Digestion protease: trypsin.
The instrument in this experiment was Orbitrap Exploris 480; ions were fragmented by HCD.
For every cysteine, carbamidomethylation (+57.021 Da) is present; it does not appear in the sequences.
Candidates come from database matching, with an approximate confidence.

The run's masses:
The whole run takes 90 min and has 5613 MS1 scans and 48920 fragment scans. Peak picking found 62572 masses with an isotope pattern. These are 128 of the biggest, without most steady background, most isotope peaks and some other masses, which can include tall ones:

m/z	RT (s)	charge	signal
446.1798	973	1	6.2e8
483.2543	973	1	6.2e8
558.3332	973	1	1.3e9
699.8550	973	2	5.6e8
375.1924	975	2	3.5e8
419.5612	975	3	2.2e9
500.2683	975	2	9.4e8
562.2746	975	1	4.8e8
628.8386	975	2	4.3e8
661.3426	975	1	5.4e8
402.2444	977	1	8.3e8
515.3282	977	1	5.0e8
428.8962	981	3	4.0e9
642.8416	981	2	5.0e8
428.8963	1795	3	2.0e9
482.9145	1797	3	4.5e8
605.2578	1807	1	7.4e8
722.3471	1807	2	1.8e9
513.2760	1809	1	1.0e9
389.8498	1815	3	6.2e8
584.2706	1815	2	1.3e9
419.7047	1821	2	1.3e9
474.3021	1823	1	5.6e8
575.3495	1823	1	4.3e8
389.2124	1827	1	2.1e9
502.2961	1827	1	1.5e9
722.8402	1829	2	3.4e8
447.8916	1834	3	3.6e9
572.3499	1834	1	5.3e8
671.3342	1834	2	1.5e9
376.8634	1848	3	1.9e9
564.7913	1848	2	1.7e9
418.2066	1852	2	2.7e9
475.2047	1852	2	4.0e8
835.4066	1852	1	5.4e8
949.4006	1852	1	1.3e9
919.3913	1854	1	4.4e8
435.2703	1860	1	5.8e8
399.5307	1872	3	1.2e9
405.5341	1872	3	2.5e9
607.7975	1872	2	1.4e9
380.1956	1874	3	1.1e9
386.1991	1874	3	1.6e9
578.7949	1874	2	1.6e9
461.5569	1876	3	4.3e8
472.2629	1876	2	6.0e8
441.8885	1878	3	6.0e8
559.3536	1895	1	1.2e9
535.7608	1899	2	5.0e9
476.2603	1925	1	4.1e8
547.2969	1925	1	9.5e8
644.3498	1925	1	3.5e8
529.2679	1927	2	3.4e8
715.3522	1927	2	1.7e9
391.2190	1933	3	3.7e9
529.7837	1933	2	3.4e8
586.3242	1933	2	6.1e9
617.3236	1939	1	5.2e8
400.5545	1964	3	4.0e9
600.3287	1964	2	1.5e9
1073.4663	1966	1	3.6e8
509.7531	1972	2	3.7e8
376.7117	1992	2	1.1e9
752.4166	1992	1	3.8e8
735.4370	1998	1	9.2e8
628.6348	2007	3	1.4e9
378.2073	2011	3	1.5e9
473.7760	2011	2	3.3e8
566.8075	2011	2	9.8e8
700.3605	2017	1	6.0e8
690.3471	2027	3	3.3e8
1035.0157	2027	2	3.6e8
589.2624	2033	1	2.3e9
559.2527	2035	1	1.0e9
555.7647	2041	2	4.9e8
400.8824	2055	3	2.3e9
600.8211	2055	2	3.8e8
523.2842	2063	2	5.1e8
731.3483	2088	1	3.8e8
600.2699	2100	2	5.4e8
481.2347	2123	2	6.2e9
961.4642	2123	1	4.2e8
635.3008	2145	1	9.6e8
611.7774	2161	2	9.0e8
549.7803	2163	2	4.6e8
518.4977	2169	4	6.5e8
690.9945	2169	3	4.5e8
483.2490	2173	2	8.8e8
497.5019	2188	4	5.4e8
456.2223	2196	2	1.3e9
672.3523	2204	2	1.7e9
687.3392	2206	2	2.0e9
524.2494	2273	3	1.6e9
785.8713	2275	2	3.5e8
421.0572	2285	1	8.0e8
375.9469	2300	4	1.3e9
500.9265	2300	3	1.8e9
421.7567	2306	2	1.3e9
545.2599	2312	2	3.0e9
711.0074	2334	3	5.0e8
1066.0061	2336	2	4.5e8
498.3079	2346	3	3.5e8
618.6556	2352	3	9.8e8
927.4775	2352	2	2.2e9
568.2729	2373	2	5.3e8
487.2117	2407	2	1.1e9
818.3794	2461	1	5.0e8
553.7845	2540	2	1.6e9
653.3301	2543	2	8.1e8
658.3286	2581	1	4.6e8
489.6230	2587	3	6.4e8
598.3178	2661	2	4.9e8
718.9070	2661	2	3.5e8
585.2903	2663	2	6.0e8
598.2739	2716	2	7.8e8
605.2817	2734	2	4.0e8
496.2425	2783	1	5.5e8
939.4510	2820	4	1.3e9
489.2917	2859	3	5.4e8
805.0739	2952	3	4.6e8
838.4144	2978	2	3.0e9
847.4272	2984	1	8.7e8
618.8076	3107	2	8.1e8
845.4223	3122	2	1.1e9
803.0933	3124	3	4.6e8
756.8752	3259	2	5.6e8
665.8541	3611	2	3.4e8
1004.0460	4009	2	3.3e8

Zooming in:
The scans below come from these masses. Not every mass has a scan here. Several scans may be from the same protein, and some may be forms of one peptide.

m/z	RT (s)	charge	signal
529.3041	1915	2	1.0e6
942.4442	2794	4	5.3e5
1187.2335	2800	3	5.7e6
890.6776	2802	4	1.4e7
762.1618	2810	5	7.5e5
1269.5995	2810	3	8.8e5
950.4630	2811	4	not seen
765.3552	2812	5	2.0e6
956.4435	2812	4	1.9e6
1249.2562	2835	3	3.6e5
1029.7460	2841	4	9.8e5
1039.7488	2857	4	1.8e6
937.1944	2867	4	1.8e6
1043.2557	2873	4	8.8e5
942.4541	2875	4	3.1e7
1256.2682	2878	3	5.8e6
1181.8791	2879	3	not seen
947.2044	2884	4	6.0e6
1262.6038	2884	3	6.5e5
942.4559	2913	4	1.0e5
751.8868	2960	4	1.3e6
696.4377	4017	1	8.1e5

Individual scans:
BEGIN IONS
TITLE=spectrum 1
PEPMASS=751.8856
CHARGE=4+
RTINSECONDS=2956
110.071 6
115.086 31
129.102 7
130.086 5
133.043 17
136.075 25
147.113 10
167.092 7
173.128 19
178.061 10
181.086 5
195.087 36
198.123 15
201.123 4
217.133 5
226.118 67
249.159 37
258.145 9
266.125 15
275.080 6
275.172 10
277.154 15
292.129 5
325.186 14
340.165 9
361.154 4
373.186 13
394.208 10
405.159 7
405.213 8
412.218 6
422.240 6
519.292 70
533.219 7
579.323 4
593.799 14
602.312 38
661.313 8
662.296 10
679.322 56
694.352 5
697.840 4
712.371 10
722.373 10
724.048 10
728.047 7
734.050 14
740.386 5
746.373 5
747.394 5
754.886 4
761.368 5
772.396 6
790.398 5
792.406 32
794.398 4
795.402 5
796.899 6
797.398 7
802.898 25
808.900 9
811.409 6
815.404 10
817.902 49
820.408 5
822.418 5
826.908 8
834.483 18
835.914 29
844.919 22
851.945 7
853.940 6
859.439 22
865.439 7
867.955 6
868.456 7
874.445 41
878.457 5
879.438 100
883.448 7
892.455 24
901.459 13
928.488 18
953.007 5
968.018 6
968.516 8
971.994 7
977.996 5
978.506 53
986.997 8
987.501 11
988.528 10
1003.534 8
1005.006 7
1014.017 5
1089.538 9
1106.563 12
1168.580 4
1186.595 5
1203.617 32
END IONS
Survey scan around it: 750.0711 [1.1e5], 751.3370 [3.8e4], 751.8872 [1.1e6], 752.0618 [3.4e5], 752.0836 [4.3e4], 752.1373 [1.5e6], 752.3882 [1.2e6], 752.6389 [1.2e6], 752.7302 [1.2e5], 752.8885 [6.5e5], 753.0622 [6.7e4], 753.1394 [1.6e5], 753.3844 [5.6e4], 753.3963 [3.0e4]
Fragment ions: immonium H = 110.07, y(1)-H2O = 129.10, y(1)-NH3 = 130.09, immonium C(cam) = 133.04, immonium Y = 136.08, y(1) = 147.11, int. SI-CO = 173.13, int. PQ-CO = 198.12, int. SI = 201.12, int. PQ = 226.12, a(2) = 249.16, y(2)-NH3 = 258.15, int. CN = 275.08, y(2) = 275.17, b(2) = 277.15, int. YQ = 292.13, int. NIP = 325.19, y(5)²⁺ = 340.17, int. SIC = 361.15, int. PFQ = 373.19, int. CPF = 405.16, b(3) = 405.21, int. PQVS = 412.22, y(3) = 422.24, y(4) = 519.29, int. CPFQ = 533.22, y(10)-NH3²⁺ = 593.80, y(10)²⁺ = 602.31, b(6)-NH3 = 661.31, y(5)-NH3 = 662.30, y(5) = 679.32, y(6) = 792.41, b(7)-H2O = 797.40, b(7) = 815.40, b(13)-H2O²⁺ = 835.91, b(13)²⁺ = 844.92, y(7) = 879.44, b(14)-H2O²⁺ = 892.46, b(14)²⁺ = 901.46, b(8) = 928.49, y(8) = 978.51, b(16)-H2O²⁺ = 1005.01, b(16)²⁺ = 1014.02, y(9)-NH3 = 1089.54, y(9) = 1106.56, y(10)-NH3 = 1186.60, y(10) = 1203.62
Top hit: IYQTATHLPK[Hex]VCNIPQVSICPFQK, 0.80
Protein: a variant or close relative of Napin (NAP1, P17333), if the peptide is right

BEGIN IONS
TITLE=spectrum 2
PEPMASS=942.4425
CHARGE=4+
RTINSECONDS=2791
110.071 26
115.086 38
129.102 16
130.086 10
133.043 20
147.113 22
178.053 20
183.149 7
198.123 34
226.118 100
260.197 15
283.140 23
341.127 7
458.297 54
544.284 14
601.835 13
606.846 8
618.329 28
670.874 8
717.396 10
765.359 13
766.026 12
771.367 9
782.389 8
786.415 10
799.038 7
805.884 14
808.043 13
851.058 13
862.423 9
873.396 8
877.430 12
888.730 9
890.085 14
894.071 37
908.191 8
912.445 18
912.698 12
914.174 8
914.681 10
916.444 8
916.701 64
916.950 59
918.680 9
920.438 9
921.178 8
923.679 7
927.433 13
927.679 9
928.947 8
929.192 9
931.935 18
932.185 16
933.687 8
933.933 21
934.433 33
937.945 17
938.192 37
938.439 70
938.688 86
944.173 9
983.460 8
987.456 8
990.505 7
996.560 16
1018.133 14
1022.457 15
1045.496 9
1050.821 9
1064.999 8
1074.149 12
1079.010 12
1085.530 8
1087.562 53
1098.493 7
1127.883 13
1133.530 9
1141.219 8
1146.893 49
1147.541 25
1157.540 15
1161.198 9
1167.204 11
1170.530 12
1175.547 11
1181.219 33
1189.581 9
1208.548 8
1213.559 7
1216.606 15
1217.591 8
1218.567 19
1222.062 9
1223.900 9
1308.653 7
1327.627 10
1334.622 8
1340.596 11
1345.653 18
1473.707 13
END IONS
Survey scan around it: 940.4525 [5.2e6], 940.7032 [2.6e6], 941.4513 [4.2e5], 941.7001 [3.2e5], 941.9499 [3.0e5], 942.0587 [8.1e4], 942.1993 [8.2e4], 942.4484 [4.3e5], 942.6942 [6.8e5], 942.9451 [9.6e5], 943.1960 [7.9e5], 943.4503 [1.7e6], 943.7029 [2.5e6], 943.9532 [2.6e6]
Fragment ions: immonium H = 110.07, y(1)-H2O = 129.10, y(1)-NH3 = 130.09, immonium C(cam) = 133.04, y(1) = 147.11, y(2) = 260.20, int. QGP = 283.14, y(4) = 458.30, y(9)²⁺ = 544.28, b(11)²⁺ = 601.84, y(5) = 618.33, y(6) = 717.40, b(19)³⁺ = 765.36, b(7) = 782.39, y(13)²⁺ = 805.88, b(20)³⁺ = 808.04, b(21)³⁺ = 851.06, y(14)²⁺ = 862.42, y(7) = 877.43, b(22)³⁺ = 894.07, y(15)²⁺ = 937.95, prec-NH3⁴⁺ = 938.19, b(16)-NH3²⁺ = 938.44, y(8) = 990.51, b(17)²⁺ = 1022.46, b(18)²⁺ = 1079.01, y(9) = 1087.56, b(19)²⁺ = 1147.54, y(10) = 1216.61, y(11)-H2O = 1327.63, b(22)²⁺ = 1340.60, y(11) = 1345.65, y(12) = 1473.71
Top hit: SQGPQQRPPLLQQCCNELHQEEPLCVCPTLK with a sodium ion in place of a proton (+21.982 Da) (unlocalised), 0.90
Protein: a variant or close relative of Napin (NAP1, P17333)

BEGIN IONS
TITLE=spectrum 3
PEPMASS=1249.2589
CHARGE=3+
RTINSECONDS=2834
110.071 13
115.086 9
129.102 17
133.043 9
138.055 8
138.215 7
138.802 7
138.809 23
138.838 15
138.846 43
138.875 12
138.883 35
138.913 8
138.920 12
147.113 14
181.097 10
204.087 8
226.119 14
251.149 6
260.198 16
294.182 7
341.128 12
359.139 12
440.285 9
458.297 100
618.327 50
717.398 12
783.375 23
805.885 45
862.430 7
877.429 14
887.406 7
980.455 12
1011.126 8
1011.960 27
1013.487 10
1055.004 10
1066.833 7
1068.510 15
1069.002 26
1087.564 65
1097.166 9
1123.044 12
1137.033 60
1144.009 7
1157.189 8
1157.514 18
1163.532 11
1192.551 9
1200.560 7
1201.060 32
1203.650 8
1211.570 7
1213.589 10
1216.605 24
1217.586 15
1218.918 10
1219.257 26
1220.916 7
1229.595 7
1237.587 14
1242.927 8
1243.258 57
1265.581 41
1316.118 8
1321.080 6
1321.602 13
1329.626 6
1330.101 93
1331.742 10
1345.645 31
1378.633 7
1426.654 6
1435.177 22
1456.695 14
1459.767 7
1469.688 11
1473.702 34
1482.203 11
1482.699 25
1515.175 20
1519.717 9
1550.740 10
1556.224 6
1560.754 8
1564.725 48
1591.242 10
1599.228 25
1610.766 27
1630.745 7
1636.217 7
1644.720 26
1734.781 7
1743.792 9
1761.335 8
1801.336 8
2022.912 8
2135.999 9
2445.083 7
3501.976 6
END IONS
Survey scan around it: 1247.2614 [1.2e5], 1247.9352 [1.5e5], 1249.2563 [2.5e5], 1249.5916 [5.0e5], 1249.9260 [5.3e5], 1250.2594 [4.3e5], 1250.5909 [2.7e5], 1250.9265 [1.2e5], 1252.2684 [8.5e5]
Relative to scan 2, this peptide measures about 20.99 Da lighter. The peaks in common include that scan's y(6), y(7), y(9), y(10), y(11), y(12), y(13)²⁺ and y(14)²⁺. Moved by the same mass, divided by the ion's charge: that scan's b(17)²⁺ to 1011.96, b(18)²⁺ to 1068.51, b(19)²⁺ to 1137.03, b(22)²⁺ to 1330.10.
Fragment ions: immonium H = 110.07, y(1)-H2O = 129.10, immonium C(cam) = 133.04, y(1) = 147.11, int. PQ = 226.12, int. LH = 251.15, y(2) = 260.20, int. CPT-H2O = 341.13, int. CPT = 359.14, y(4)-H2O = 440.29, y(4) = 458.30, y(5) = 618.33, y(6) = 717.40, b(7) = 783.38, y(13)²⁺ = 805.89, y(14)²⁺ = 862.43, y(7) = 877.43, b(17)²⁺ = 1011.96, b(18)²⁺ = 1068.51, b(18)²⁺ iso1 = 1069.00, y(9) = 1087.56, b(19)²⁺ = 1137.03, y(18)²⁺ = 1144.01, b(20)-NH3²⁺ = 1192.55, b(20)²⁺ = 1201.06, b(11) = 1203.65, y(10) = 1216.61, prec-H2O³⁺ = 1243.26, b(21)²⁺ = 1265.58, b(22)-NH3²⁺ = 1321.60, b(22)²⁺ = 1330.10, y(11) = 1345.65, b(23)²⁺ = 1378.63, b(24)-NH3²⁺ = 1426.65, b(24)²⁺ = 1435.18, y(12)-NH3 = 1456.70, b(13) = 1459.77, y(12) = 1473.70, y(24)²⁺ = 1482.20, y(24)²⁺ iso1 = 1482.70, b(25)²⁺ = 1515.18, b(26)-NH3²⁺ = 1556.22, b(26)²⁺ = 1564.73, y(13) = 1610.77, b(27)-NH3²⁺ = 1636.22, b(27)²⁺ = 1644.72, b(29)-H2O²⁺ = 1734.78, b(29)²⁺ = 1743.79, b(17) = 2022.91, b(18) = 2136.00
Top hit: SQ[Deamidated]GPQQRPPLLQQCCNELHQEEPLCVCPTLK, 0.50; alternatively SQGPQ[Deamidated]QRPPLLQQCCNELHQEEPLCVCPTLK, 0.20; alternatively SQGPQQ[Deamidated]RPPLLQQCCNELHQEEPLCVCPTLK, 0.20
Protein: a variant or close relative of Napin (NAP1, P17333)

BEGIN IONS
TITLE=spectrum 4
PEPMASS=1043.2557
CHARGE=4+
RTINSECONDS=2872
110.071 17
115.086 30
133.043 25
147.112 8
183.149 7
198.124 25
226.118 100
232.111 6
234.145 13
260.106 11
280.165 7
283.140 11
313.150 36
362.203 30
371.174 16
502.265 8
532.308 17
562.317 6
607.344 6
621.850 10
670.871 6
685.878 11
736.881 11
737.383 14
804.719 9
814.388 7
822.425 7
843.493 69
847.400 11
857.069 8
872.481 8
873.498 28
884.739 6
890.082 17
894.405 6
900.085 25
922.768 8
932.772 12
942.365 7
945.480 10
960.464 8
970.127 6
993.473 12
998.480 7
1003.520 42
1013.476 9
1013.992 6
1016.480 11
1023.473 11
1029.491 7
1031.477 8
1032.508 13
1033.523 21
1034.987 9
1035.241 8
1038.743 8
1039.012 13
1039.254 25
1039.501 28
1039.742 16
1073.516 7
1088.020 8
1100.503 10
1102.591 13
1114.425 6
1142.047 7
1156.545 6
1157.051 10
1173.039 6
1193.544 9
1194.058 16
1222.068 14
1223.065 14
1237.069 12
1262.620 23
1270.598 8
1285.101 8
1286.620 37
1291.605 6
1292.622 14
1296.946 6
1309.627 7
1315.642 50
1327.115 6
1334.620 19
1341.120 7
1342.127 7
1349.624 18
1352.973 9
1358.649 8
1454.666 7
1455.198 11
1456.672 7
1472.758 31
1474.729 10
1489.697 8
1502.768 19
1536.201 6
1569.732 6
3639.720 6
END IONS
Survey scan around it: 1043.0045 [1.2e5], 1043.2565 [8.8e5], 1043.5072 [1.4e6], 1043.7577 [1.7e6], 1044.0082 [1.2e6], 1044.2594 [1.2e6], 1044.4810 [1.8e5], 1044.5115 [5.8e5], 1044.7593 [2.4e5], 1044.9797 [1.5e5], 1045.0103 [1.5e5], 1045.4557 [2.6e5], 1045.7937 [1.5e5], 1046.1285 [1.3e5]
Fragment ions: immonium H = 110.07, immonium C(cam) = 133.04, y(1) = 147.11, a(2) = 198.12, b(2) = 226.12, int. CV-CO = 232.11, y(2) = 234.15, int. CV = 260.11, b(3) = 313.15, y(4) = 362.20, int. PLC = 371.17, y(9)²⁺ = 502.27, y(5) = 532.31, b(11)²⁺ = 621.85, b(12)²⁺ = 685.88, y(13)²⁺ = 736.88, y(13)²⁺ iso1 = 737.38, b(7) = 822.43, y(8) = 843.49, b(21)³⁺ = 857.07, b(22)³⁺ = 900.09, b(24)³⁺ = 970.13, y(17)²⁺ = 998.48, y(9) = 1003.52, b(25)³⁺ = 1023.47, b(17)²⁺ = 1031.48, prec-H2O⁴⁺ = 1038.74, b(18)²⁺ = 1088.02, y(10) = 1102.59, b(19)²⁺ = 1156.55, b(19)²⁺ iso1 = 1157.05, y(11) = 1262.62, b(21)²⁺ = 1285.10, y(32)³⁺ = 1286.62, y(33)³⁺ = 1315.64, b(22)-NH3²⁺ = 1341.12, b(22)²⁺ = 1349.62, y(13) = 1472.76
Top hit: PQSPQQRPPLLQQCCNELHQEEPLCVCPTLK[Acetyl]GASK, 0.90
Protein: a variant or close relative of Napin (NAP1, P17333)

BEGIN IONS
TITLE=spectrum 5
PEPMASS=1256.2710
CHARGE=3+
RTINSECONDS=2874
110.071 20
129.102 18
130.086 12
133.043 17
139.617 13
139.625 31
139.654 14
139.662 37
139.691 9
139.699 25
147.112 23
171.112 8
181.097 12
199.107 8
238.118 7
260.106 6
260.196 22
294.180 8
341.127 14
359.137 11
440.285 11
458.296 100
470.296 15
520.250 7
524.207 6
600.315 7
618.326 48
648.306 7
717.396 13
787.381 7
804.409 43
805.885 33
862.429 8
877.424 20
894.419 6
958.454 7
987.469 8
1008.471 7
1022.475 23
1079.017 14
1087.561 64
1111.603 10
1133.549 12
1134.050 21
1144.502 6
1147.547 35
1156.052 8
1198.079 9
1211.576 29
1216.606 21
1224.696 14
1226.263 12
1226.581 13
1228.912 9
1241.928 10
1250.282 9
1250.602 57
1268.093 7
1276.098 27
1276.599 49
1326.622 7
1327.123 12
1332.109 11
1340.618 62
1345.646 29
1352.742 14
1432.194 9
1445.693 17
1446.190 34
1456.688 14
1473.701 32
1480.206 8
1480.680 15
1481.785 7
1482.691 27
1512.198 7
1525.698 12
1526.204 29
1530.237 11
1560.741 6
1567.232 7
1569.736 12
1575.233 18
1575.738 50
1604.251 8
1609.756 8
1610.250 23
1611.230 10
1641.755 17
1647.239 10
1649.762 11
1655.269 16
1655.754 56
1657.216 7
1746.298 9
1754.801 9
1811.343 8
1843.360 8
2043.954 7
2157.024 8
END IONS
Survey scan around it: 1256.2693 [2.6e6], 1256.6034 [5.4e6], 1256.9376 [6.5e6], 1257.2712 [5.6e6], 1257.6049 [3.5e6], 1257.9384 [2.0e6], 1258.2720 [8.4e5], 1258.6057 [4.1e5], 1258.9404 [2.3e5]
Fragment ions: immonium H = 110.07, y(1)-H2O = 129.10, y(1)-NH3 = 130.09, immonium C(cam) = 133.04, y(1) = 147.11, int. PT-CO = 171.11, int. PT-H2O = 181.10, int. PT = 199.11, int. CV = 260.11, y(2) = 260.20, int. CPT-H2O = 341.13, int. CPT = 359.14, y(4)-H2O = 440.29, y(4) = 458.30, b(5) = 520.25, int. HQEE = 524.21, y(5)-H2O = 600.32, y(5) = 618.33, b(6) = 648.31, y(6) = 717.40, b(7)-NH3 = 787.38, b(7) = 804.41, y(13)²⁺ = 805.89, y(14)²⁺ = 862.43, y(7) = 877.42, b(17)²⁺ = 1022.48, b(18)²⁺ = 1079.02, y(9) = 1087.56, b(10) = 1111.60, b(19)²⁺ = 1147.55, b(20)²⁺ = 1211.58, y(10) = 1216.61, prec-NH3³⁺ = 1250.60, b(21)²⁺ = 1276.10, b(21)²⁺ iso1 = 1276.60, b(22)-NH3²⁺ = 1332.11, b(22)²⁺ = 1340.62, y(11) = 1345.65, b(12) = 1352.74, b(24)²⁺ = 1445.69, b(24)²⁺ iso1 = 1446.19, y(12)-NH3 = 1456.69, y(12) = 1473.70, b(25)²⁺ = 1525.70, b(25)²⁺ iso1 = 1526.20, b(26)²⁺ = 1575.23, b(26)²⁺ iso1 = 1575.74, b(17) = 2043.95, b(18) = 2157.02
Top hit: PQS[Dehydrated]PQQRPPLLQQCCNELHQEEPLCVCPTLK, 0.85
Protein: a variant or close relative of Napin (NAP1, P17333)

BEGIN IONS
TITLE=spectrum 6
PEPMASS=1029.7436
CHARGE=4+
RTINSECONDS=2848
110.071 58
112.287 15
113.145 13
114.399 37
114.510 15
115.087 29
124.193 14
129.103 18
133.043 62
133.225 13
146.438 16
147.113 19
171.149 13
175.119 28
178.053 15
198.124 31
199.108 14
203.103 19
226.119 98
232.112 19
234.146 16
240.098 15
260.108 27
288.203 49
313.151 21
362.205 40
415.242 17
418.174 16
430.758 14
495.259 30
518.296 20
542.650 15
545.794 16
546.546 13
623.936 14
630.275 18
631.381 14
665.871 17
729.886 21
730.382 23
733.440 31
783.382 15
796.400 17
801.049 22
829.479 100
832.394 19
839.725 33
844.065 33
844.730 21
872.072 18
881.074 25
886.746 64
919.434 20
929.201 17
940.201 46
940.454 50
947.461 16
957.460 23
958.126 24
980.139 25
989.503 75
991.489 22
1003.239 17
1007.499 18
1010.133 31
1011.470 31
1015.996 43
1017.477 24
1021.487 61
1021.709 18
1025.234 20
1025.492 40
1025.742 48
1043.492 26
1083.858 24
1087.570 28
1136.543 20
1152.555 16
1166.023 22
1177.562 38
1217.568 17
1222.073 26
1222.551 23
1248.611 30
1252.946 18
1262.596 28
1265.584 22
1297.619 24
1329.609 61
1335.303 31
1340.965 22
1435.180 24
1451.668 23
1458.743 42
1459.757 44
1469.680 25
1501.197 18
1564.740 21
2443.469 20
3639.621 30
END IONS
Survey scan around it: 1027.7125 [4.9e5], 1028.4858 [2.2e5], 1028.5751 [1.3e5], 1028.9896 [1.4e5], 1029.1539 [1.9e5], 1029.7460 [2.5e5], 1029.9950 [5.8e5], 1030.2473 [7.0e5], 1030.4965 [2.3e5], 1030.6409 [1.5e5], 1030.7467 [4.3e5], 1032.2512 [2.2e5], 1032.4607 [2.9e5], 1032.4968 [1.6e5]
Fragment ions: immonium H = 110.07, y(1)-H2O = 129.10, immonium C(cam) = 133.04, y(1) = 147.11, y(2) = 234.15, y(4) = 362.21, y(8)²⁺ = 415.24, y(9)²⁺ = 495.26, y(5) = 518.30, int. PLCVC = 630.28, y(6) = 631.38, b(12)²⁺ = 665.87, b(13)²⁺ = 729.89, b(13)²⁺ iso1 = 730.38, y(8) = 829.48, b(22)³⁺ = 886.75, y(9) = 989.50, y(17)²⁺ = 991.49, b(25)³⁺ = 1010.13, b(17)²⁺ = 1011.47, prec-H2O⁴⁺ = 1025.23, prec-NH3⁴⁺ = 1025.49, prec-NH3⁴⁺ iso1 = 1025.74, b(19)²⁺ = 1136.54, y(11) = 1248.61, b(22)²⁺ = 1329.61, y(13) = 1458.74, y(13) iso1 = 1459.76
Top hit: SQGPQQRPPLLQQCCNELHQEEPLCVCPTLK[Formyl]GASK, 0.40
Protein: a variant or close relative of Napin (NAP1, P17333), if the peptide is right

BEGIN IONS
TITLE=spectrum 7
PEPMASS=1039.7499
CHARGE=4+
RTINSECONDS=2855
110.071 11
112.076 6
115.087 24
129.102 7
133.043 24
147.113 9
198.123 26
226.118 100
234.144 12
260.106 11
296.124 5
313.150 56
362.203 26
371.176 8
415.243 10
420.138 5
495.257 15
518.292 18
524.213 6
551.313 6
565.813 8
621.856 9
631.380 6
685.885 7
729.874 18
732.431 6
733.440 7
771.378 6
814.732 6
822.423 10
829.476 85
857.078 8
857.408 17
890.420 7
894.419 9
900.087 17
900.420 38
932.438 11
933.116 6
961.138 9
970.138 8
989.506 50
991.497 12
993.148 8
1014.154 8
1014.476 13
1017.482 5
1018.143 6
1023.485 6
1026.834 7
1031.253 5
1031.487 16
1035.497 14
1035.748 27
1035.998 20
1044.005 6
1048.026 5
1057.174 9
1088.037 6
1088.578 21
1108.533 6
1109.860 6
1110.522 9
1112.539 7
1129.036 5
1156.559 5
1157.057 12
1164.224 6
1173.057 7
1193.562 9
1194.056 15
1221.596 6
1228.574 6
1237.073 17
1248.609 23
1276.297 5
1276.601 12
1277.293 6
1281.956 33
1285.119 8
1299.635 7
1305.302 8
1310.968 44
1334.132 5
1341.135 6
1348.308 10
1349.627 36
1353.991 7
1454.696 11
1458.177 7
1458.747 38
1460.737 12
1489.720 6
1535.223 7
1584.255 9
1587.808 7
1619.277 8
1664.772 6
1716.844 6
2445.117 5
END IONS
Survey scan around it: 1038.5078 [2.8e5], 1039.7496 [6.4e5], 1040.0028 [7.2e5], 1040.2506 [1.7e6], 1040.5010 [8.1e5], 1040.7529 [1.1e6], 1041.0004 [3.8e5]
Against scan 4, this peptide measures about 14.02 Da lighter. The peaks in common include that scan's b(21)³⁺, b(22)²⁺, b(22)³⁺, b(24)³⁺, b(25)³⁺, y(1), y(2) and y(4). Moved by the same mass, divided by the ion's charge: that scan's y(5) to 518.29, y(8) to 829.48, y(9) to 989.51, y(9)²⁺ to 495.26, y(10) to 1088.58.
Fragment ions: immonium H = 110.07, y(1)-H2O = 129.10, immonium C(cam) = 133.04, y(1) = 147.11, a(2) = 198.12, b(2) = 226.12, y(2) = 234.14, int. CV = 260.11, b(3)-NH3 = 296.12, b(3) = 313.15, y(4) = 362.20, int. PLC = 371.18, y(8)²⁺ = 415.24, int. CVC = 420.14, y(9)²⁺ = 495.26, y(5) = 518.29, int. HQEE = 524.21, b(11)²⁺ = 621.86, y(6) = 631.38, b(12)²⁺ = 685.89, y(13)²⁺ = 729.87, y(7) = 732.43, b(19)³⁺ = 771.38, b(7) = 822.42, y(8) = 829.48, b(21)³⁺ = 857.08, b(21)³⁺ iso1 = 857.41, b(22)³⁺ = 900.09, b(22)³⁺ iso1 = 900.42, b(23)³⁺ = 932.44, b(24)³⁺ = 970.14, y(9) = 989.51, b(25)³⁺ = 1023.49, b(17)²⁺ = 1031.49, prec-NH3⁴⁺ = 1035.50, prec-NH3⁴⁺ iso1 = 1035.75, prec-NH3⁴⁺ iso2 = 1036.00, y(18)²⁺ = 1048.03, b(18)²⁺ = 1088.04, y(10) = 1088.58, b(27)³⁺ = 1109.86, y(19)²⁺ = 1112.54, b(19)²⁺ = 1156.56, b(19)²⁺ iso1 = 1157.06, y(29)³⁺ = 1164.22, y(11) = 1248.61, b(21)-NH3²⁺ = 1276.60, y(32)³⁺ = 1281.96, b(21)²⁺ = 1285.12, y(33)³⁺ = 1310.97, b(22)-NH3²⁺ = 1341.14, b(22)²⁺ = 1349.63, b(24)²⁺ = 1454.70, y(13) = 1458.75, b(26)²⁺ = 1584.26, y(14) = 1587.81, y(27)²⁺ = 1619.28, y(15) = 1716.84
Top hit: PQSPQQRPPLLQQCCNELHQEEPLCVCPTLK[Formyl]GASK, 0.90
Protein: a variant or close relative of Napin (NAP1, P17333)

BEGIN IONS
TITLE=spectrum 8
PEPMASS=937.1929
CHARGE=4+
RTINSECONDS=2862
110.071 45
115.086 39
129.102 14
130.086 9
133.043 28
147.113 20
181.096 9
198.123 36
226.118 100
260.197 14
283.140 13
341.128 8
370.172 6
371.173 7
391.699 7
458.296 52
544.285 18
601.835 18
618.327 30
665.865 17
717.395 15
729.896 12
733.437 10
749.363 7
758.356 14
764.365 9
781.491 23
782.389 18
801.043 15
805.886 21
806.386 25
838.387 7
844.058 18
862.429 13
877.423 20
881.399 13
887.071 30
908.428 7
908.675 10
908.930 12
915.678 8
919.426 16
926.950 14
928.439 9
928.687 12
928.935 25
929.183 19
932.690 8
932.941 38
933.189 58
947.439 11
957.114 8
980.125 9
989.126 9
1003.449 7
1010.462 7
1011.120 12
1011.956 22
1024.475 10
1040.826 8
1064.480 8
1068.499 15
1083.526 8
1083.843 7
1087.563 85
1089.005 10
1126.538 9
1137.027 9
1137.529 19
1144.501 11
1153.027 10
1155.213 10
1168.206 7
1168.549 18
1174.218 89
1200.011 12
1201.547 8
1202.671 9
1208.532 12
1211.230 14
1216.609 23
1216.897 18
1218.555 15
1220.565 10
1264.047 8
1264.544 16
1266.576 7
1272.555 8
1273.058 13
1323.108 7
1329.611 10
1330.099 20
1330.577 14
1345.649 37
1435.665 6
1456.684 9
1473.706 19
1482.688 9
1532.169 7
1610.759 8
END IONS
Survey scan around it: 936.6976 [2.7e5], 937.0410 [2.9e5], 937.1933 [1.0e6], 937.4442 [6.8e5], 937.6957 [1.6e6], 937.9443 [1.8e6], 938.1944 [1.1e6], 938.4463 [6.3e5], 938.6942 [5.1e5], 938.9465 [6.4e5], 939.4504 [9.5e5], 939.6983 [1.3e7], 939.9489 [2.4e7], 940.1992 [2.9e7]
Against scan 2, the neutral mass is about 21.00 Da lighter. The peaks in common include scan 2's y(7), y(9), y(9)²⁺, y(10), y(11), y(12), y(13)²⁺ and y(14)²⁺. Moved by the same mass, divided by the ion's charge: scan 2's b(17)²⁺ to 1011.96, b(18)²⁺ to 1068.50, b(19)²⁺ to 1137.03, b(19)³⁺ to 758.36, b(20)³⁺ to 801.04.
Fragment ions: immonium H = 110.07, y(1)-H2O = 129.10, y(1)-NH3 = 130.09, immonium C(cam) = 133.04, y(1) = 147.11, int. PQ-CO = 198.12, int. PQ = 226.12, y(2) = 260.20, int. QGP = 283.14, b(4) = 370.17, int. PLC = 371.17, b(7)²⁺ = 391.70, y(4) = 458.30, y(9)²⁺ = 544.29, b(11)²⁺ = 601.84, y(5) = 618.33, b(12)²⁺ = 665.87, y(6) = 717.40, b(13)²⁺ = 729.90, b(19)³⁺ = 758.36, b(7) = 782.39, b(20)³⁺ = 801.04, y(13)²⁺ = 805.89, y(13)²⁺ iso1 = 806.39, b(21)³⁺ = 844.06, y(14)²⁺ = 862.43, y(7) = 877.42, b(22)³⁺ = 887.07, b(23)³⁺ = 919.43, y(15)²⁺ = 926.95, prec-H2O⁴⁺ = 932.69, prec-NH3⁴⁺ = 932.94, prec-NH3⁴⁺ iso1 = 933.19, b(16)²⁺ = 947.44, b(24)³⁺ = 957.11, b(17)-NH3²⁺ = 1003.45, b(25)³⁺ = 1010.46, b(17)²⁺ = 1011.96, y(25)³⁺ = 1040.83, y(17)²⁺ = 1064.48, b(18)²⁺ = 1068.50, y(9) = 1087.56, b(19)²⁺ = 1137.03, b(19)²⁺ iso1 = 1137.53, y(18)²⁺ = 1144.50, y(19)-NH3²⁺ = 1200.01, b(11) = 1202.67, y(19)²⁺ = 1208.53, y(10) = 1216.61, y(20)-NH3²⁺ = 1264.05, y(20)-NH3²⁺ iso1 = 1264.54, y(20)²⁺ = 1272.56, y(20)²⁺ iso1 = 1273.06, b(22)²⁺ = 1330.10, y(11) = 1345.65, y(12)-NH3 = 1456.68, y(12) = 1473.71, y(24)²⁺ = 1482.69, y(13) = 1610.76
Top hit: SQGPQQRPPLLQQCCN[Deamidated]ELHQEEPLCVCPTLK, 0.99
Protein: a variant or close relative of Napin (NAP1, P17333)

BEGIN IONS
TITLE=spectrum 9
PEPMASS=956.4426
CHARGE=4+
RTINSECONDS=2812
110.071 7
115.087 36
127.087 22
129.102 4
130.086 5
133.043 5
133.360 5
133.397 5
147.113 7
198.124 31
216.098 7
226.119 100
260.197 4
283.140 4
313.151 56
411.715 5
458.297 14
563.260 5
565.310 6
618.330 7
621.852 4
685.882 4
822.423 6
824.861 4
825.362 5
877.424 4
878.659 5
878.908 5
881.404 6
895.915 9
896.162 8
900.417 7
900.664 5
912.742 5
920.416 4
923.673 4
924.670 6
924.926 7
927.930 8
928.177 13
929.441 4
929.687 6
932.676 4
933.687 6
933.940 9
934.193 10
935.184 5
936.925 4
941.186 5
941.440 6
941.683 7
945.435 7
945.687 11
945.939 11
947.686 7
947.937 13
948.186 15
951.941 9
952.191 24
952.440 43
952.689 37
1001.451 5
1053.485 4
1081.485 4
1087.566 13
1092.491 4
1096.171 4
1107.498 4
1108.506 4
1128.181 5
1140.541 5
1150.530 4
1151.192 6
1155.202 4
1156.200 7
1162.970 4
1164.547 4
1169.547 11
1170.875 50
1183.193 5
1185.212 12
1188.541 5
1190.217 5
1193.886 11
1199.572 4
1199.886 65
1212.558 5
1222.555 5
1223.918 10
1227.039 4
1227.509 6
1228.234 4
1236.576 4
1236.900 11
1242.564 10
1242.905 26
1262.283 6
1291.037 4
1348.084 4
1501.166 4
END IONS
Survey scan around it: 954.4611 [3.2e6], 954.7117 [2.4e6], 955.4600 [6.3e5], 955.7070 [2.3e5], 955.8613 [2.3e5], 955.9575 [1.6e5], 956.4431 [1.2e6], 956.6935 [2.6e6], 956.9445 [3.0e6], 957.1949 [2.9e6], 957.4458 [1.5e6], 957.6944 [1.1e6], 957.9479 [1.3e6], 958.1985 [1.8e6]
Relative to scan 5, this peptide measures about 55.95 Da heavier. Recurring here: that scan's y(1), y(2), y(4), y(5), y(7) and y(9).
Fragment ions: immonium H = 110.07, y(1)-H2O = 129.10, y(1)-NH3 = 130.09, immonium C(cam) = 133.04, y(1) = 147.11, a(2) = 198.12, int. QS = 216.10, b(2) = 226.12, y(2) = 260.20, b(3) = 313.15, b(7)²⁺ = 411.72, y(4) = 458.30, b(10)²⁺ = 565.31, y(5) = 618.33, b(11)²⁺ = 621.85, b(12)²⁺ = 685.88, b(7) = 822.42, y(13)²⁺ = 824.86, y(13)²⁺ iso1 = 825.36, y(7) = 877.42, y(14)²⁺ = 881.40, b(22)³⁺ = 912.74, y(15)-H2O²⁺ = 936.93, prec-H2O⁴⁺ = 951.94, prec-NH3⁴⁺ = 952.19, prec-NH3⁴⁺ iso1 = 952.44, prec-NH3⁴⁺ iso2 = 952.69, y(9) = 1087.57, y(18)²⁺ = 1162.97, y(28)³⁺ = 1170.88, y(10)-NH3 = 1199.57, y(29)³⁺ = 1199.89, y(30)³⁺ = 1242.56, y(30)³⁺ iso1 = 1242.91, y(20)²⁺ = 1291.04, y(24)²⁺ = 1501.17
Top hit: PQSPQQRPPLLQQCCNELHQEEPLCVCPTLK and a calcium ion in place of two protons (+37.947 Da), position not fixed by the fragments, 0.90
Protein: a variant or close relative of Napin (NAP1, P17333)

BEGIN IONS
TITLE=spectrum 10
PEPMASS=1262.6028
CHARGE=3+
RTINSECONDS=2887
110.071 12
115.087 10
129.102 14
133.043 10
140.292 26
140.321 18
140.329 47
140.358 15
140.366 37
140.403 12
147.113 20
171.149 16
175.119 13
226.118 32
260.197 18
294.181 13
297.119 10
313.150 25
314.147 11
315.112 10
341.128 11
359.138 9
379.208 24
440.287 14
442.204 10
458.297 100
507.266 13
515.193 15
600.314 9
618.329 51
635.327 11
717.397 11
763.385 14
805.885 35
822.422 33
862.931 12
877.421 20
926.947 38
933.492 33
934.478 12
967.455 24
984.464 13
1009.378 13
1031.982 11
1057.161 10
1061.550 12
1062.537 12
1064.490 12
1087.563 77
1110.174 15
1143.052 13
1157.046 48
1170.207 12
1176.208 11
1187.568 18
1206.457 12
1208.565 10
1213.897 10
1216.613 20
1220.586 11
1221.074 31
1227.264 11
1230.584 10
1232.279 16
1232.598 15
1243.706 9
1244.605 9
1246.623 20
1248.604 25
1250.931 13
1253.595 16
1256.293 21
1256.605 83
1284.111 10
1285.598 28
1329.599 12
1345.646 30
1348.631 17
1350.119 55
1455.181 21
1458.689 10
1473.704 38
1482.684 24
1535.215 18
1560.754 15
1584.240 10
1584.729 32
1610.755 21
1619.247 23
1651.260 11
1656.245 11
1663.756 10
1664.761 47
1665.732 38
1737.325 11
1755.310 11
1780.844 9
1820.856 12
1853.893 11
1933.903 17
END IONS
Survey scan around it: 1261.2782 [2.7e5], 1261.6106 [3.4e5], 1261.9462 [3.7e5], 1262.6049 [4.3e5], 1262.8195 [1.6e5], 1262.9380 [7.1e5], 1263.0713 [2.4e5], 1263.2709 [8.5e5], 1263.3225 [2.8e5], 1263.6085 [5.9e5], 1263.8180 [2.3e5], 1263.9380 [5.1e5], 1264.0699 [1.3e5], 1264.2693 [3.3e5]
Against scan 5, the neutral mass is about 19.00 Da heavier. Recurring here: scan 5's y(5), y(6), y(7), y(9), y(10), y(11), y(12) and y(13)²⁺. Shifted by that mass, divided by the ion's charge: scan 5's b(17)²⁺ to 1031.98, b(19)²⁺ to 1157.05, b(20)²⁺ to 1221.07, b(21)²⁺ to 1285.60, b(22)²⁺ to 1350.12.
Fragment ions: immonium H = 110.07, y(1)-H2O = 129.10, immonium C(cam) = 133.04, y(1) = 147.11, b(2) = 226.12, y(2) = 260.20, b(3) = 313.15, int. CPT-H2O = 341.13, int. CPT = 359.14, int. LHQ = 379.21, y(4)-H2O = 440.29, y(4) = 458.30, y(5)-H2O = 600.31, y(5) = 618.33, y(6) = 717.40, y(13)²⁺ = 805.89, b(7) = 822.42, y(7) = 877.42, y(15)²⁺ = 926.95, b(16)²⁺ = 967.46, y(16)²⁺ = 984.46, b(17)²⁺ = 1031.98, y(17)²⁺ = 1064.49, y(9) = 1087.56, b(19)²⁺ = 1157.05, y(29)³⁺ = 1187.57, y(10) = 1216.61, b(20)²⁺ = 1221.07, prec-H2O³⁺ = 1256.61, b(21)²⁺ = 1285.60, y(11) = 1345.65, b(22)²⁺ = 1350.12, b(24)²⁺ = 1455.18, y(12) = 1473.70, y(24)²⁺ = 1482.68, b(25)²⁺ = 1535.22, y(25)²⁺ = 1560.75, b(26)²⁺ = 1584.73, y(13) = 1610.76, b(27)-NH3²⁺ = 1656.25, b(27)²⁺ = 1664.76, y(28)²⁺ = 1737.33, b(29)-NH3²⁺ = 1755.31, y(29)²⁺ = 1780.84, b(16) = 1933.90
Top hit: PQSPQQRPPLLQQCCN[Deamidated]ELHQEEPLCVCPTLK, 0.95
Protein: a variant or close relative of Napin (NAP1, P17333)

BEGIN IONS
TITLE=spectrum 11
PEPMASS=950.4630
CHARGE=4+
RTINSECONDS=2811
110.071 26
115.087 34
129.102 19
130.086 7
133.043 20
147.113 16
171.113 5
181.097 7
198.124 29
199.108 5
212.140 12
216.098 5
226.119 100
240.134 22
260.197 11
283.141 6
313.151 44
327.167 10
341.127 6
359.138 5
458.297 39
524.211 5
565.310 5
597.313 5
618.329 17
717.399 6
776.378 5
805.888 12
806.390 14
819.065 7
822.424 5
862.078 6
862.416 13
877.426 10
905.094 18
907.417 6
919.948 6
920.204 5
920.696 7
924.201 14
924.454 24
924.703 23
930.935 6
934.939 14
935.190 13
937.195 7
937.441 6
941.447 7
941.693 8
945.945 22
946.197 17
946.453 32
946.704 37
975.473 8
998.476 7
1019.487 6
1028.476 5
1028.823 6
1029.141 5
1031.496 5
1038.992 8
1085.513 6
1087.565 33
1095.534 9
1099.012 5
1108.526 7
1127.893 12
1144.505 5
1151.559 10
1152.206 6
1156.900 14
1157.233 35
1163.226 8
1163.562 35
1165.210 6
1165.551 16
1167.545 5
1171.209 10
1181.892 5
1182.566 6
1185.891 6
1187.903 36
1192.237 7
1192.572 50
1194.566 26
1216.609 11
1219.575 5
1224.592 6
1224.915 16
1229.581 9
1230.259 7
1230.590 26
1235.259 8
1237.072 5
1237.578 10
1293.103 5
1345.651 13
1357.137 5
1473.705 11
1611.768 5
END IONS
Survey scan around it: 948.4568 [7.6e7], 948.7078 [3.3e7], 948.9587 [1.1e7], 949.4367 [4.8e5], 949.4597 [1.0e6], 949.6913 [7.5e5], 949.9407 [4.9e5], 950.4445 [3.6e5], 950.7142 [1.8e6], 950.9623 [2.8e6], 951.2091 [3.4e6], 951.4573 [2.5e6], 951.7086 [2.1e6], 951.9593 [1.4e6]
Against scan 10, the neutral mass is about 13.04 Da heavier. Recurring here: scan 10's y(5), y(6), y(7), y(9), y(10), y(11), y(12) and y(13)²⁺. Shifted by that mass, divided by the ion's charge: that scan's b(19)²⁺ to 1163.56.
Fragment ions: immonium H = 110.07, y(1)-H2O = 129.10, y(1)-NH3 = 130.09, immonium C(cam) = 133.04, y(1) = 147.11, a(2) = 198.12, b(2) = 226.12, y(2) = 260.20, b(3) = 313.15, int. CPT-H2O = 341.13, int. CPT = 359.14, y(4) = 458.30, int. HQEE = 524.21, b(10)²⁺ = 565.31, y(5) = 618.33, y(6) = 717.40, y(13)²⁺ = 805.89, y(13)²⁺ iso1 = 806.39, b(7) = 822.42, y(7) = 877.43, prec-NH3⁴⁺ = 946.20, prec-NH3⁴⁺ iso1 = 946.45, prec-NH3⁴⁺ iso2 = 946.70, y(9) = 1087.57, b(19)²⁺ = 1163.56, y(10) = 1216.61, y(11) = 1345.65, y(12) = 1473.71
Top hit: PQSPQQRPPLLQQCCNE[Methyl]LHQEEPLCVCPTLK, 0.80
Protein: a variant or close relative of Napin (NAP1, P17333), if the peptide is right

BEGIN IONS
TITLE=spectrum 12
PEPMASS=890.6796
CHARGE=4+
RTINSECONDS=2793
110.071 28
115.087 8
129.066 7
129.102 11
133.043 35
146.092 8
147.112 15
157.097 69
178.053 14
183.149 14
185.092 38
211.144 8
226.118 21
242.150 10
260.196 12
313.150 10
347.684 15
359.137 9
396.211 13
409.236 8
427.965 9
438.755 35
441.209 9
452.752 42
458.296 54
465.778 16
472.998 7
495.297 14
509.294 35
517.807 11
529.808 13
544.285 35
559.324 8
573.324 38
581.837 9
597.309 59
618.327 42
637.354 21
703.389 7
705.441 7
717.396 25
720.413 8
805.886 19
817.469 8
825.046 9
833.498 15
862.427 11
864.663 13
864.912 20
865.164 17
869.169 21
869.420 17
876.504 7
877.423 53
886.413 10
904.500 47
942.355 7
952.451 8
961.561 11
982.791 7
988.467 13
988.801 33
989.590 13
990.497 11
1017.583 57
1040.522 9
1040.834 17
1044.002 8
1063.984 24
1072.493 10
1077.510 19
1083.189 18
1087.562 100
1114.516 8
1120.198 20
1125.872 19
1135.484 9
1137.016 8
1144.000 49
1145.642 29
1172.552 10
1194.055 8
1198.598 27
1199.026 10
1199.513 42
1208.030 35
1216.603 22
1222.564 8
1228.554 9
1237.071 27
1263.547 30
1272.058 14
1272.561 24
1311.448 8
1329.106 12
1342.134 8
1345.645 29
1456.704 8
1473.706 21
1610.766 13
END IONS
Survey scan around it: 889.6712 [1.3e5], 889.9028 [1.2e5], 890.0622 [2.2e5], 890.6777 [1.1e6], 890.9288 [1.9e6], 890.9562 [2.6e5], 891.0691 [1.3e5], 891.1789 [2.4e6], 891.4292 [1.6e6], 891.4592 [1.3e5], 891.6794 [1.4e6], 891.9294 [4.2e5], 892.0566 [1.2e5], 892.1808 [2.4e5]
Compared with scan 5, the neutral mass is about 207.10 Da lighter. Recurring here: that scan's y(6), y(7), y(9), y(10), y(11), y(12), y(13)²⁺ and y(14)²⁺. Shifted by that mass: that scan's b(5) to 313.15 (b(3) here), b(6) to 441.21 (b(4) here), b(7) to 597.31 (b(5) here), b(10) to 904.50 (b(8) here), b(12) to 1145.64 (b(10) here).
Fragment ions: immonium H = 110.07, y(1)-H2O = 129.10, immonium C(cam) = 133.04, y(1) = 147.11, a(2) = 157.10, int. PL-CO = 183.15, b(2) = 185.09, int. PL = 211.14, int. PQ = 226.12, int. LQ = 242.15, y(2) = 260.20, b(3) = 313.15, b(6)²⁺ = 347.68, int. CPT = 359.14, b(7)²⁺ = 396.21, b(4) = 441.21, b(8)²⁺ = 452.75, y(4) = 458.30, b(9)²⁺ = 509.29, y(9)²⁺ = 544.29, b(10)²⁺ = 573.32, b(5) = 597.31, y(5) = 618.33, b(11)²⁺ = 637.35, y(6) = 717.40, y(13)²⁺ = 805.89, b(20)³⁺ = 825.05, y(14)²⁺ = 862.43, a(8) = 876.50, y(7) = 877.42, prec-NH3⁴⁺ = 886.41, b(8) = 904.50, y(24)³⁺ = 988.47, y(24)³⁺ iso1 = 988.80, a(9) = 989.59, b(9) = 1017.58, b(17)²⁺ = 1044.00, y(17)²⁺ = 1063.98, y(26)³⁺ = 1083.19, y(9) = 1087.56, y(27)³⁺ = 1125.87, y(18)-NH3²⁺ = 1135.48, y(18)²⁺ = 1144.00, b(10) = 1145.64, b(19)²⁺ = 1172.55, y(10)-H2O = 1198.60, y(19)-H2O²⁺ = 1199.03, y(19)-NH3²⁺ = 1199.51, y(19)²⁺ = 1208.03, y(10) = 1216.60, b(20)-NH3²⁺ = 1228.55, b(20)²⁺ = 1237.07, y(20)-NH3²⁺ = 1263.55, y(20)²⁺ = 1272.06, y(20)²⁺ iso1 = 1272.56, b(22)²⁺ = 1342.13, y(11) = 1345.65, y(12) = 1473.71, y(13) = 1610.77
Top hit: SPQQRPPLLQQCCNELHQEEPLCVCPTLK, 0.99
Protein: a variant or close relative of Napin (NAP1, P17333)

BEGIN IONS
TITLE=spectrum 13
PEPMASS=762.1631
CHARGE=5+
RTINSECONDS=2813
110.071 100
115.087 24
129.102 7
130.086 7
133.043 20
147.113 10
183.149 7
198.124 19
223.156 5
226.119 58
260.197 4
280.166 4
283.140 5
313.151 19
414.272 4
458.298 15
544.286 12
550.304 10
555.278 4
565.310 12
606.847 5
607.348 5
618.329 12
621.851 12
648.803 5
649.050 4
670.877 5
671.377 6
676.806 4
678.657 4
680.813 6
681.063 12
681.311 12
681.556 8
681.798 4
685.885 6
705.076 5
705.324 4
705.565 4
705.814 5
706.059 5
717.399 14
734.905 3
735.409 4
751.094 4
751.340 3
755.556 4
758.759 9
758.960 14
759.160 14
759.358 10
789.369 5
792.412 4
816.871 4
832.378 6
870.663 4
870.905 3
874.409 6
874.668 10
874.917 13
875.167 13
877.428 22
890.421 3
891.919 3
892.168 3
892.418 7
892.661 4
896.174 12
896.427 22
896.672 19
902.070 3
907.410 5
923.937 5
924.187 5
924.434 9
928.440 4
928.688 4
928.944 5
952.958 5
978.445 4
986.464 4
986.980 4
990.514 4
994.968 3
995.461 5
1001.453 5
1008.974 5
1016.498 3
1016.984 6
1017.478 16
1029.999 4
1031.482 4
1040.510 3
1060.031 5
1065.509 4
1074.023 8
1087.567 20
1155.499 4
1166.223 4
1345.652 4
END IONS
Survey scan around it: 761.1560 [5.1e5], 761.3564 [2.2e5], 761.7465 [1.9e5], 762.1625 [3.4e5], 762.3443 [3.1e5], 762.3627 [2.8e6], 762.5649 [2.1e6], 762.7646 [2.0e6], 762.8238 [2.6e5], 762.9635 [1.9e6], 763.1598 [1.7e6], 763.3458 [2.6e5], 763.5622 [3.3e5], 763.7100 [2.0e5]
Relative to scan 9, this peptide measures about 15.96 Da lighter. Shared peaks include that scan's b(11)²⁺, b(12)²⁺, y(1), y(2), y(4), y(5), y(7) and y(9). Shifted by that mass, divided by the ion's charge: scan 9's b(22)³⁺ to 907.41, y(13)²⁺ to 816.87.
Fragment ions: immonium H = 110.07, y(1)-H2O = 129.10, y(1)-NH3 = 130.09, immonium C(cam) = 133.04, y(1) = 147.11, a(2) = 198.12, b(2) = 226.12, y(2) = 260.20, b(3) = 313.15, y(4) = 458.30, y(9)²⁺ = 544.29, b(10)²⁺ = 565.31, y(5) = 618.33, b(11)²⁺ = 621.85, b(12)²⁺ = 685.89, y(6) = 717.40, prec-NH3⁵⁺ = 758.76, prec-NH3⁵⁺ iso1 = 758.96, prec-NH3⁵⁺ iso2 = 759.16, prec-NH3⁵⁺ iso3 = 759.36, y(13)²⁺ = 816.87, y(7) = 877.43, b(22)³⁺ = 907.41, y(15)-H2O²⁺ = 928.94, y(8) = 990.51, y(16)²⁺ = 994.97, b(17)²⁺ = 1031.48, y(9) = 1087.57
Top hit: PQSPQQRPPLLQQCCNELHQEEPLCVCPTLK, carrying a sodium ion in place of a proton (+21.982 Da) at an undetermined site, 0.90
Protein: a variant or close relative of Napin (NAP1, P17333)

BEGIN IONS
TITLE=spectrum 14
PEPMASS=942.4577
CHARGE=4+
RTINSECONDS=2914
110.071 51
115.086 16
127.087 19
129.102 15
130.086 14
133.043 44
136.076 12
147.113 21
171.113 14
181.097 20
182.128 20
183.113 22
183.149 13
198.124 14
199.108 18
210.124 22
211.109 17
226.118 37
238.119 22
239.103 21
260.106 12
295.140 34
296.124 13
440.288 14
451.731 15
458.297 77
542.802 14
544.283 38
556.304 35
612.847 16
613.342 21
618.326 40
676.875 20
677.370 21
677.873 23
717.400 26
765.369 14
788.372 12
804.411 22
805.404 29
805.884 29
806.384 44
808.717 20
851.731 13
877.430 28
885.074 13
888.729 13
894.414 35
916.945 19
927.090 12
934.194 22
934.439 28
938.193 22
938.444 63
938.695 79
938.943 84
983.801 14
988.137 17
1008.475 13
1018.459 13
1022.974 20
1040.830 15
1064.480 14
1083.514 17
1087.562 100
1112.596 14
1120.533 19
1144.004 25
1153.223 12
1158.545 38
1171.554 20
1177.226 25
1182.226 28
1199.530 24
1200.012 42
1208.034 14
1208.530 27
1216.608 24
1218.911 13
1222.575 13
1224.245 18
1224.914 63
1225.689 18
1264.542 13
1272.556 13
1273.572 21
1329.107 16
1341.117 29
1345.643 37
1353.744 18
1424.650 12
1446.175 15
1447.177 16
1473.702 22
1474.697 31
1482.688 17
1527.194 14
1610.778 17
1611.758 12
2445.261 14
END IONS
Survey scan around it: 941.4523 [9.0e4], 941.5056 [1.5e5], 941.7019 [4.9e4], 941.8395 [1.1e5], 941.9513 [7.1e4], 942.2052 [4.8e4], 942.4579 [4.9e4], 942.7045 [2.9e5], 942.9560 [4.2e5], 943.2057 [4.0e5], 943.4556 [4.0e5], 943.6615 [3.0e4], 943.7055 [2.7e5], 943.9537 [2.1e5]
The same neutral mass as scan 5, in a different charge state. Recurring here: scan 5's y(5), y(6), y(7), y(9), y(10), y(11), y(12) and y(13)²⁺.
Fragment ions: immonium H = 110.07, y(1)-H2O = 129.10, y(1)-NH3 = 130.09, immonium C(cam) = 133.04, y(1) = 147.11, a(2) = 198.12, b(2) = 226.12, b(3) = 295.14, y(4)-H2O = 440.29, y(4) = 458.30, y(9)²⁺ = 544.28, b(10)²⁺ = 556.30, b(11)²⁺ = 612.85, y(5) = 618.33, b(12)²⁺ = 676.88, b(12)²⁺ iso1 = 677.37, b(12)²⁺ iso2 = 677.87, y(6) = 717.40, b(19)³⁺ = 765.37, b(7) = 804.41, y(13)²⁺ = 805.88, y(13)²⁺ iso1 = 806.38, y(7) = 877.43, prec-NH3⁴⁺ = 938.19, prec-NH3⁴⁺ iso1 = 938.44, prec-NH3⁴⁺ iso2 = 938.70, prec-NH3⁴⁺ iso3 = 938.94, y(9) = 1087.56, y(18)²⁺ = 1144.00, y(19)-NH3²⁺ = 1199.53, y(19)²⁺ = 1208.03, y(19)²⁺ iso1 = 1208.53, y(10) = 1216.61, y(11) = 1345.64, y(23)-H2O²⁺ = 1424.65, y(12) = 1473.70, y(12) iso1 = 1474.70, y(13) = 1610.78
Top hit: PQS[Dehydrated]PQQRPPLLQQCCNELHQEEPLCVCPTLK, 0.75
Protein: a variant or close relative of Napin (NAP1, P17333), if the peptide is right

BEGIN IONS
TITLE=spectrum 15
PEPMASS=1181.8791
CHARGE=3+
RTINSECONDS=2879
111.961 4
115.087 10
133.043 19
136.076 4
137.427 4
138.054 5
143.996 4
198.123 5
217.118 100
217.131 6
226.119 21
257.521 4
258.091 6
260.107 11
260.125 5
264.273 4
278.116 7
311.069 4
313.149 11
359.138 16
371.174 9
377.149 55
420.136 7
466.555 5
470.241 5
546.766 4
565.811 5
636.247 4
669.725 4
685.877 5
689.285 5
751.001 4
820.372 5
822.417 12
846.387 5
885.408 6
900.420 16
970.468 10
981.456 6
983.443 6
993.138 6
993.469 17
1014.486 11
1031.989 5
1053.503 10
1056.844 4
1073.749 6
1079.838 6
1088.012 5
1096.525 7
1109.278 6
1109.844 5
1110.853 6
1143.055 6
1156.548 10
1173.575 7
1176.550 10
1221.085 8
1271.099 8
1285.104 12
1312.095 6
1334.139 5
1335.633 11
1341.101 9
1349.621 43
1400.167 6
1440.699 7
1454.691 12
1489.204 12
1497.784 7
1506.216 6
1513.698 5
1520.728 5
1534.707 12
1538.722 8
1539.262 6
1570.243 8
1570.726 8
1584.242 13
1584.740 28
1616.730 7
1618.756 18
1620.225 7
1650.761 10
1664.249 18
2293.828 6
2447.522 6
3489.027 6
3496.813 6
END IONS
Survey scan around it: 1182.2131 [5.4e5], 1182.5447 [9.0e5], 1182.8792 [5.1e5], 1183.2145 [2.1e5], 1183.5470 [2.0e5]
Against scan 10, this peptide measures about 242.17 Da lighter. Recurring here: that scan's b(2), b(3) and b(7).
Fragment ions: immonium C(cam) = 133.04, a(2) = 198.12, y(2) = 217.12, b(2) = 226.12, int. CP = 258.09, int. CV = 260.11, b(3) = 313.15, y(3)-H2O = 359.14, int. PLC = 371.17, y(3) = 377.15, int. CVC = 420.14, int. PLCV = 470.24, y(5) = 636.25, b(12)²⁺ = 685.88, b(7) = 822.42, y(7) = 846.39, b(18)²⁺ = 1088.01, b(19)²⁺ = 1156.55, b(21)²⁺ = 1285.10, b(22)-NH3²⁺ = 1341.10, b(22)²⁺ = 1349.62, b(24)²⁺ = 1454.69, b(25)²⁺ = 1534.71, b(26)²⁺ = 1584.24, b(26)²⁺ iso1 = 1584.74, y(27)-H2O²⁺ = 1650.76, b(27)²⁺ = 1664.25
Top hit: PQSPQQRPPLLQQCCNELHQEEPLCVCPT, 0.90
Protein: a variant or close relative of Napin (NAP1, P17333)

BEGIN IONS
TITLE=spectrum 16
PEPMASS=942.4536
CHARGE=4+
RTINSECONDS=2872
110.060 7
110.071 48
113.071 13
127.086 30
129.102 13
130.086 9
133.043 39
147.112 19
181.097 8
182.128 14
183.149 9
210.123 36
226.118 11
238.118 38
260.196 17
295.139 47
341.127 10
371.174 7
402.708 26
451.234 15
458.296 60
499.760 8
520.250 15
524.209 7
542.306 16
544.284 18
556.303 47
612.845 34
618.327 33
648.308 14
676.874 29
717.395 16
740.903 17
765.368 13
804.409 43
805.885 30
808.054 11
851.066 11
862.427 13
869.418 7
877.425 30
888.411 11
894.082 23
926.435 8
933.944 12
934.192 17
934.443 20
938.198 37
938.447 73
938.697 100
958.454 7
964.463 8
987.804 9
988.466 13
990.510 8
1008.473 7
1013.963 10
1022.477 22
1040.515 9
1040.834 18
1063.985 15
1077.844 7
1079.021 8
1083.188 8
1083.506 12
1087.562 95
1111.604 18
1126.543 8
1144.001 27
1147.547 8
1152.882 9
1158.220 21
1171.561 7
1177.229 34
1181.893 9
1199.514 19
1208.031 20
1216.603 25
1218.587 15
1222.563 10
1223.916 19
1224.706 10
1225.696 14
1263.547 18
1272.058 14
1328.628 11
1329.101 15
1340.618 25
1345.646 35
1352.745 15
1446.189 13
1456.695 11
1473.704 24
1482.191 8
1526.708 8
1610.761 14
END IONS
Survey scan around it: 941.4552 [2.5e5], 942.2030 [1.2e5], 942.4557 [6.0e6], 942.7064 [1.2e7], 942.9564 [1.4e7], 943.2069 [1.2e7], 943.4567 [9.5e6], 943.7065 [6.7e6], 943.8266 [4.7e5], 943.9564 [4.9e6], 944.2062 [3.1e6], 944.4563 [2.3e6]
The same neutral mass as scan 5, in a different charge state and at about the same time. Shared peaks include scan 5's y(6), y(7), y(9), y(10), y(11), y(12), y(13)²⁺ and y(14)²⁺.
Fragment ions: immonium H = 110.07, y(1)-H2O = 129.10, y(1)-NH3 = 130.09, immonium C(cam) = 133.04, y(1) = 147.11, b(2) = 226.12, y(2) = 260.20, b(3) = 295.14, int. PLC = 371.17, b(7)²⁺ = 402.71, b(8)²⁺ = 451.23, y(4) = 458.30, b(9)²⁺ = 499.76, b(5) = 520.25, int. HQEE = 524.21, y(9)²⁺ = 544.28, b(10)²⁺ = 556.30, b(11)²⁺ = 612.85, y(5) = 618.33, b(6) = 648.31, b(12)²⁺ = 676.87, y(6) = 717.40, b(13)²⁺ = 740.90, b(19)³⁺ = 765.37, b(7) = 804.41, y(13)²⁺ = 805.89, b(20)³⁺ = 808.05, b(21)³⁺ = 851.07, y(14)²⁺ = 862.43, y(7) = 877.43, b(22)³⁺ = 894.08, b(23)³⁺ = 926.44, prec-NH3⁴⁺ = 938.20, prec-NH3⁴⁺ iso1 = 938.45, prec-NH3⁴⁺ iso2 = 938.70, y(24)³⁺ = 988.47, y(8) = 990.51, b(17)-NH3²⁺ = 1013.96, b(17)²⁺ = 1022.48, y(17)²⁺ = 1063.99, b(18)²⁺ = 1079.02, y(26)³⁺ = 1083.19, y(9) = 1087.56, b(10) = 1111.60, y(18)²⁺ = 1144.00, b(19)²⁺ = 1147.55, y(28)³⁺ = 1158.22, y(19)-NH3²⁺ = 1199.51, y(19)²⁺ = 1208.03, y(10) = 1216.60, y(30)³⁺ = 1223.92, y(20)-NH3²⁺ = 1263.55, y(20)²⁺ = 1272.06, b(22)²⁺ = 1340.62, y(11) = 1345.65, b(12) = 1352.75, y(12) = 1473.70, y(24)²⁺ = 1482.19, y(13) = 1610.76
Top hit: PQS[Dehydrated]PQQRPPLLQQCCNELHQEEPLCVCPTLK, 0.85
Protein: a variant or close relative of Napin (NAP1, P17333)

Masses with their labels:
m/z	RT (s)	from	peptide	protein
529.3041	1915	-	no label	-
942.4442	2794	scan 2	SQGPQQRPPLLQQCCNELHQEEPLCVCPTLK, carrying a sodium ion in place of a proton (+21.982 Da) at an undetermined site	a variant or close relative of NAP1
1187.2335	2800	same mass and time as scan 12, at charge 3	SPQQRPPLLQQCCNELHQEEPLCVCPTLK	a variant or close relative of NAP1
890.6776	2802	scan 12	SPQQRPPLLQQCCNELHQEEPLCVCPTLK	a variant or close relative of NAP1
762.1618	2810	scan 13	PQSPQQRPPLLQQCCNELHQEEPLCVCPTLK plus a sodium ion in place of a proton (+21.982 Da), site not determined	a variant or close relative of NAP1
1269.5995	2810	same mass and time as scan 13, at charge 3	PQSPQQRPPLLQQCCNELHQEEPLCVCPTLK and a sodium ion in place of a proton (+21.982 Da), position not fixed by the fragments	a variant or close relative of NAP1
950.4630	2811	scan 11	PQSPQQRPPLLQQCCNE[Methyl]LHQEEPLCVCPTLK (uncertain)	a variant or close relative of NAP1, if the peptide is right
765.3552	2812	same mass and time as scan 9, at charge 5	PQSPQQRPPLLQQCCNELHQEEPLCVCPTLK with a calcium ion in place of two protons (+37.947 Da); the site is not settled	a variant or close relative of NAP1
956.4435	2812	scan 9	PQSPQQRPPLLQQCCNELHQEEPLCVCPTLK with a calcium ion in place of two protons (+37.947 Da) (unlocalised)	a variant or close relative of NAP1
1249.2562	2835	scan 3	SQ[Deamidated]GPQQRPPLLQQCCNELHQEEPLCVCPTLK (site uncertain)	a variant or close relative of NAP1
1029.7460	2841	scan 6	SQGPQQRPPLLQQCCNELHQEEPLCVCPTLK[Formyl]GASK (only a guess)	a variant or close relative of NAP1, if the peptide is right
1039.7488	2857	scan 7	PQSPQQRPPLLQQCCNELHQEEPLCVCPTLK[Formyl]GASK	a variant or close relative of NAP1
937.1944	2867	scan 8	SQGPQQRPPLLQQCCN[Deamidated]ELHQEEPLCVCPTLK	a variant or close relative of NAP1
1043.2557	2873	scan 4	PQSPQQRPPLLQQCCNELHQEEPLCVCPTLK[Acetyl]GASK	a variant or close relative of NAP1
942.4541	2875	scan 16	PQS[Dehydrated]PQQRPPLLQQCCNELHQEEPLCVCPTLK	a variant or close relative of NAP1
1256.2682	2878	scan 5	PQS[Dehydrated]PQQRPPLLQQCCNELHQEEPLCVCPTLK	a variant or close relative of NAP1
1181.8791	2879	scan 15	PQSPQQRPPLLQQCCNELHQEEPLCVCPT	a variant or close relative of NAP1
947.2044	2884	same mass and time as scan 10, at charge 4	PQSPQQRPPLLQQCCN[Deamidated]ELHQEEPLCVCPTLK	a variant or close relative of NAP1
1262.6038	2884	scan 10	PQSPQQRPPLLQQCCN[Deamidated]ELHQEEPLCVCPTLK	a variant or close relative of NAP1
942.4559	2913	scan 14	PQS[Dehydrated]PQQRPPLLQQCCNELHQEEPLCVCPTLK (uncertain)	a variant or close relative of NAP1, if the peptide is right
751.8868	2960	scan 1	IYQTATHLPK[Hex]VCNIPQVSICPFQK (uncertain)	a variant or close relative of NAP1, if the peptide is right
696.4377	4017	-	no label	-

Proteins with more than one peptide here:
- Scans 2, 3, 4, 5, 7, 8, 9, 10, 12, 13, 15 and 16: 5 peptides of Napin (NAP1, P17333) or of its close relatives. Scans 1, 6, 11 and 14 may belong here too.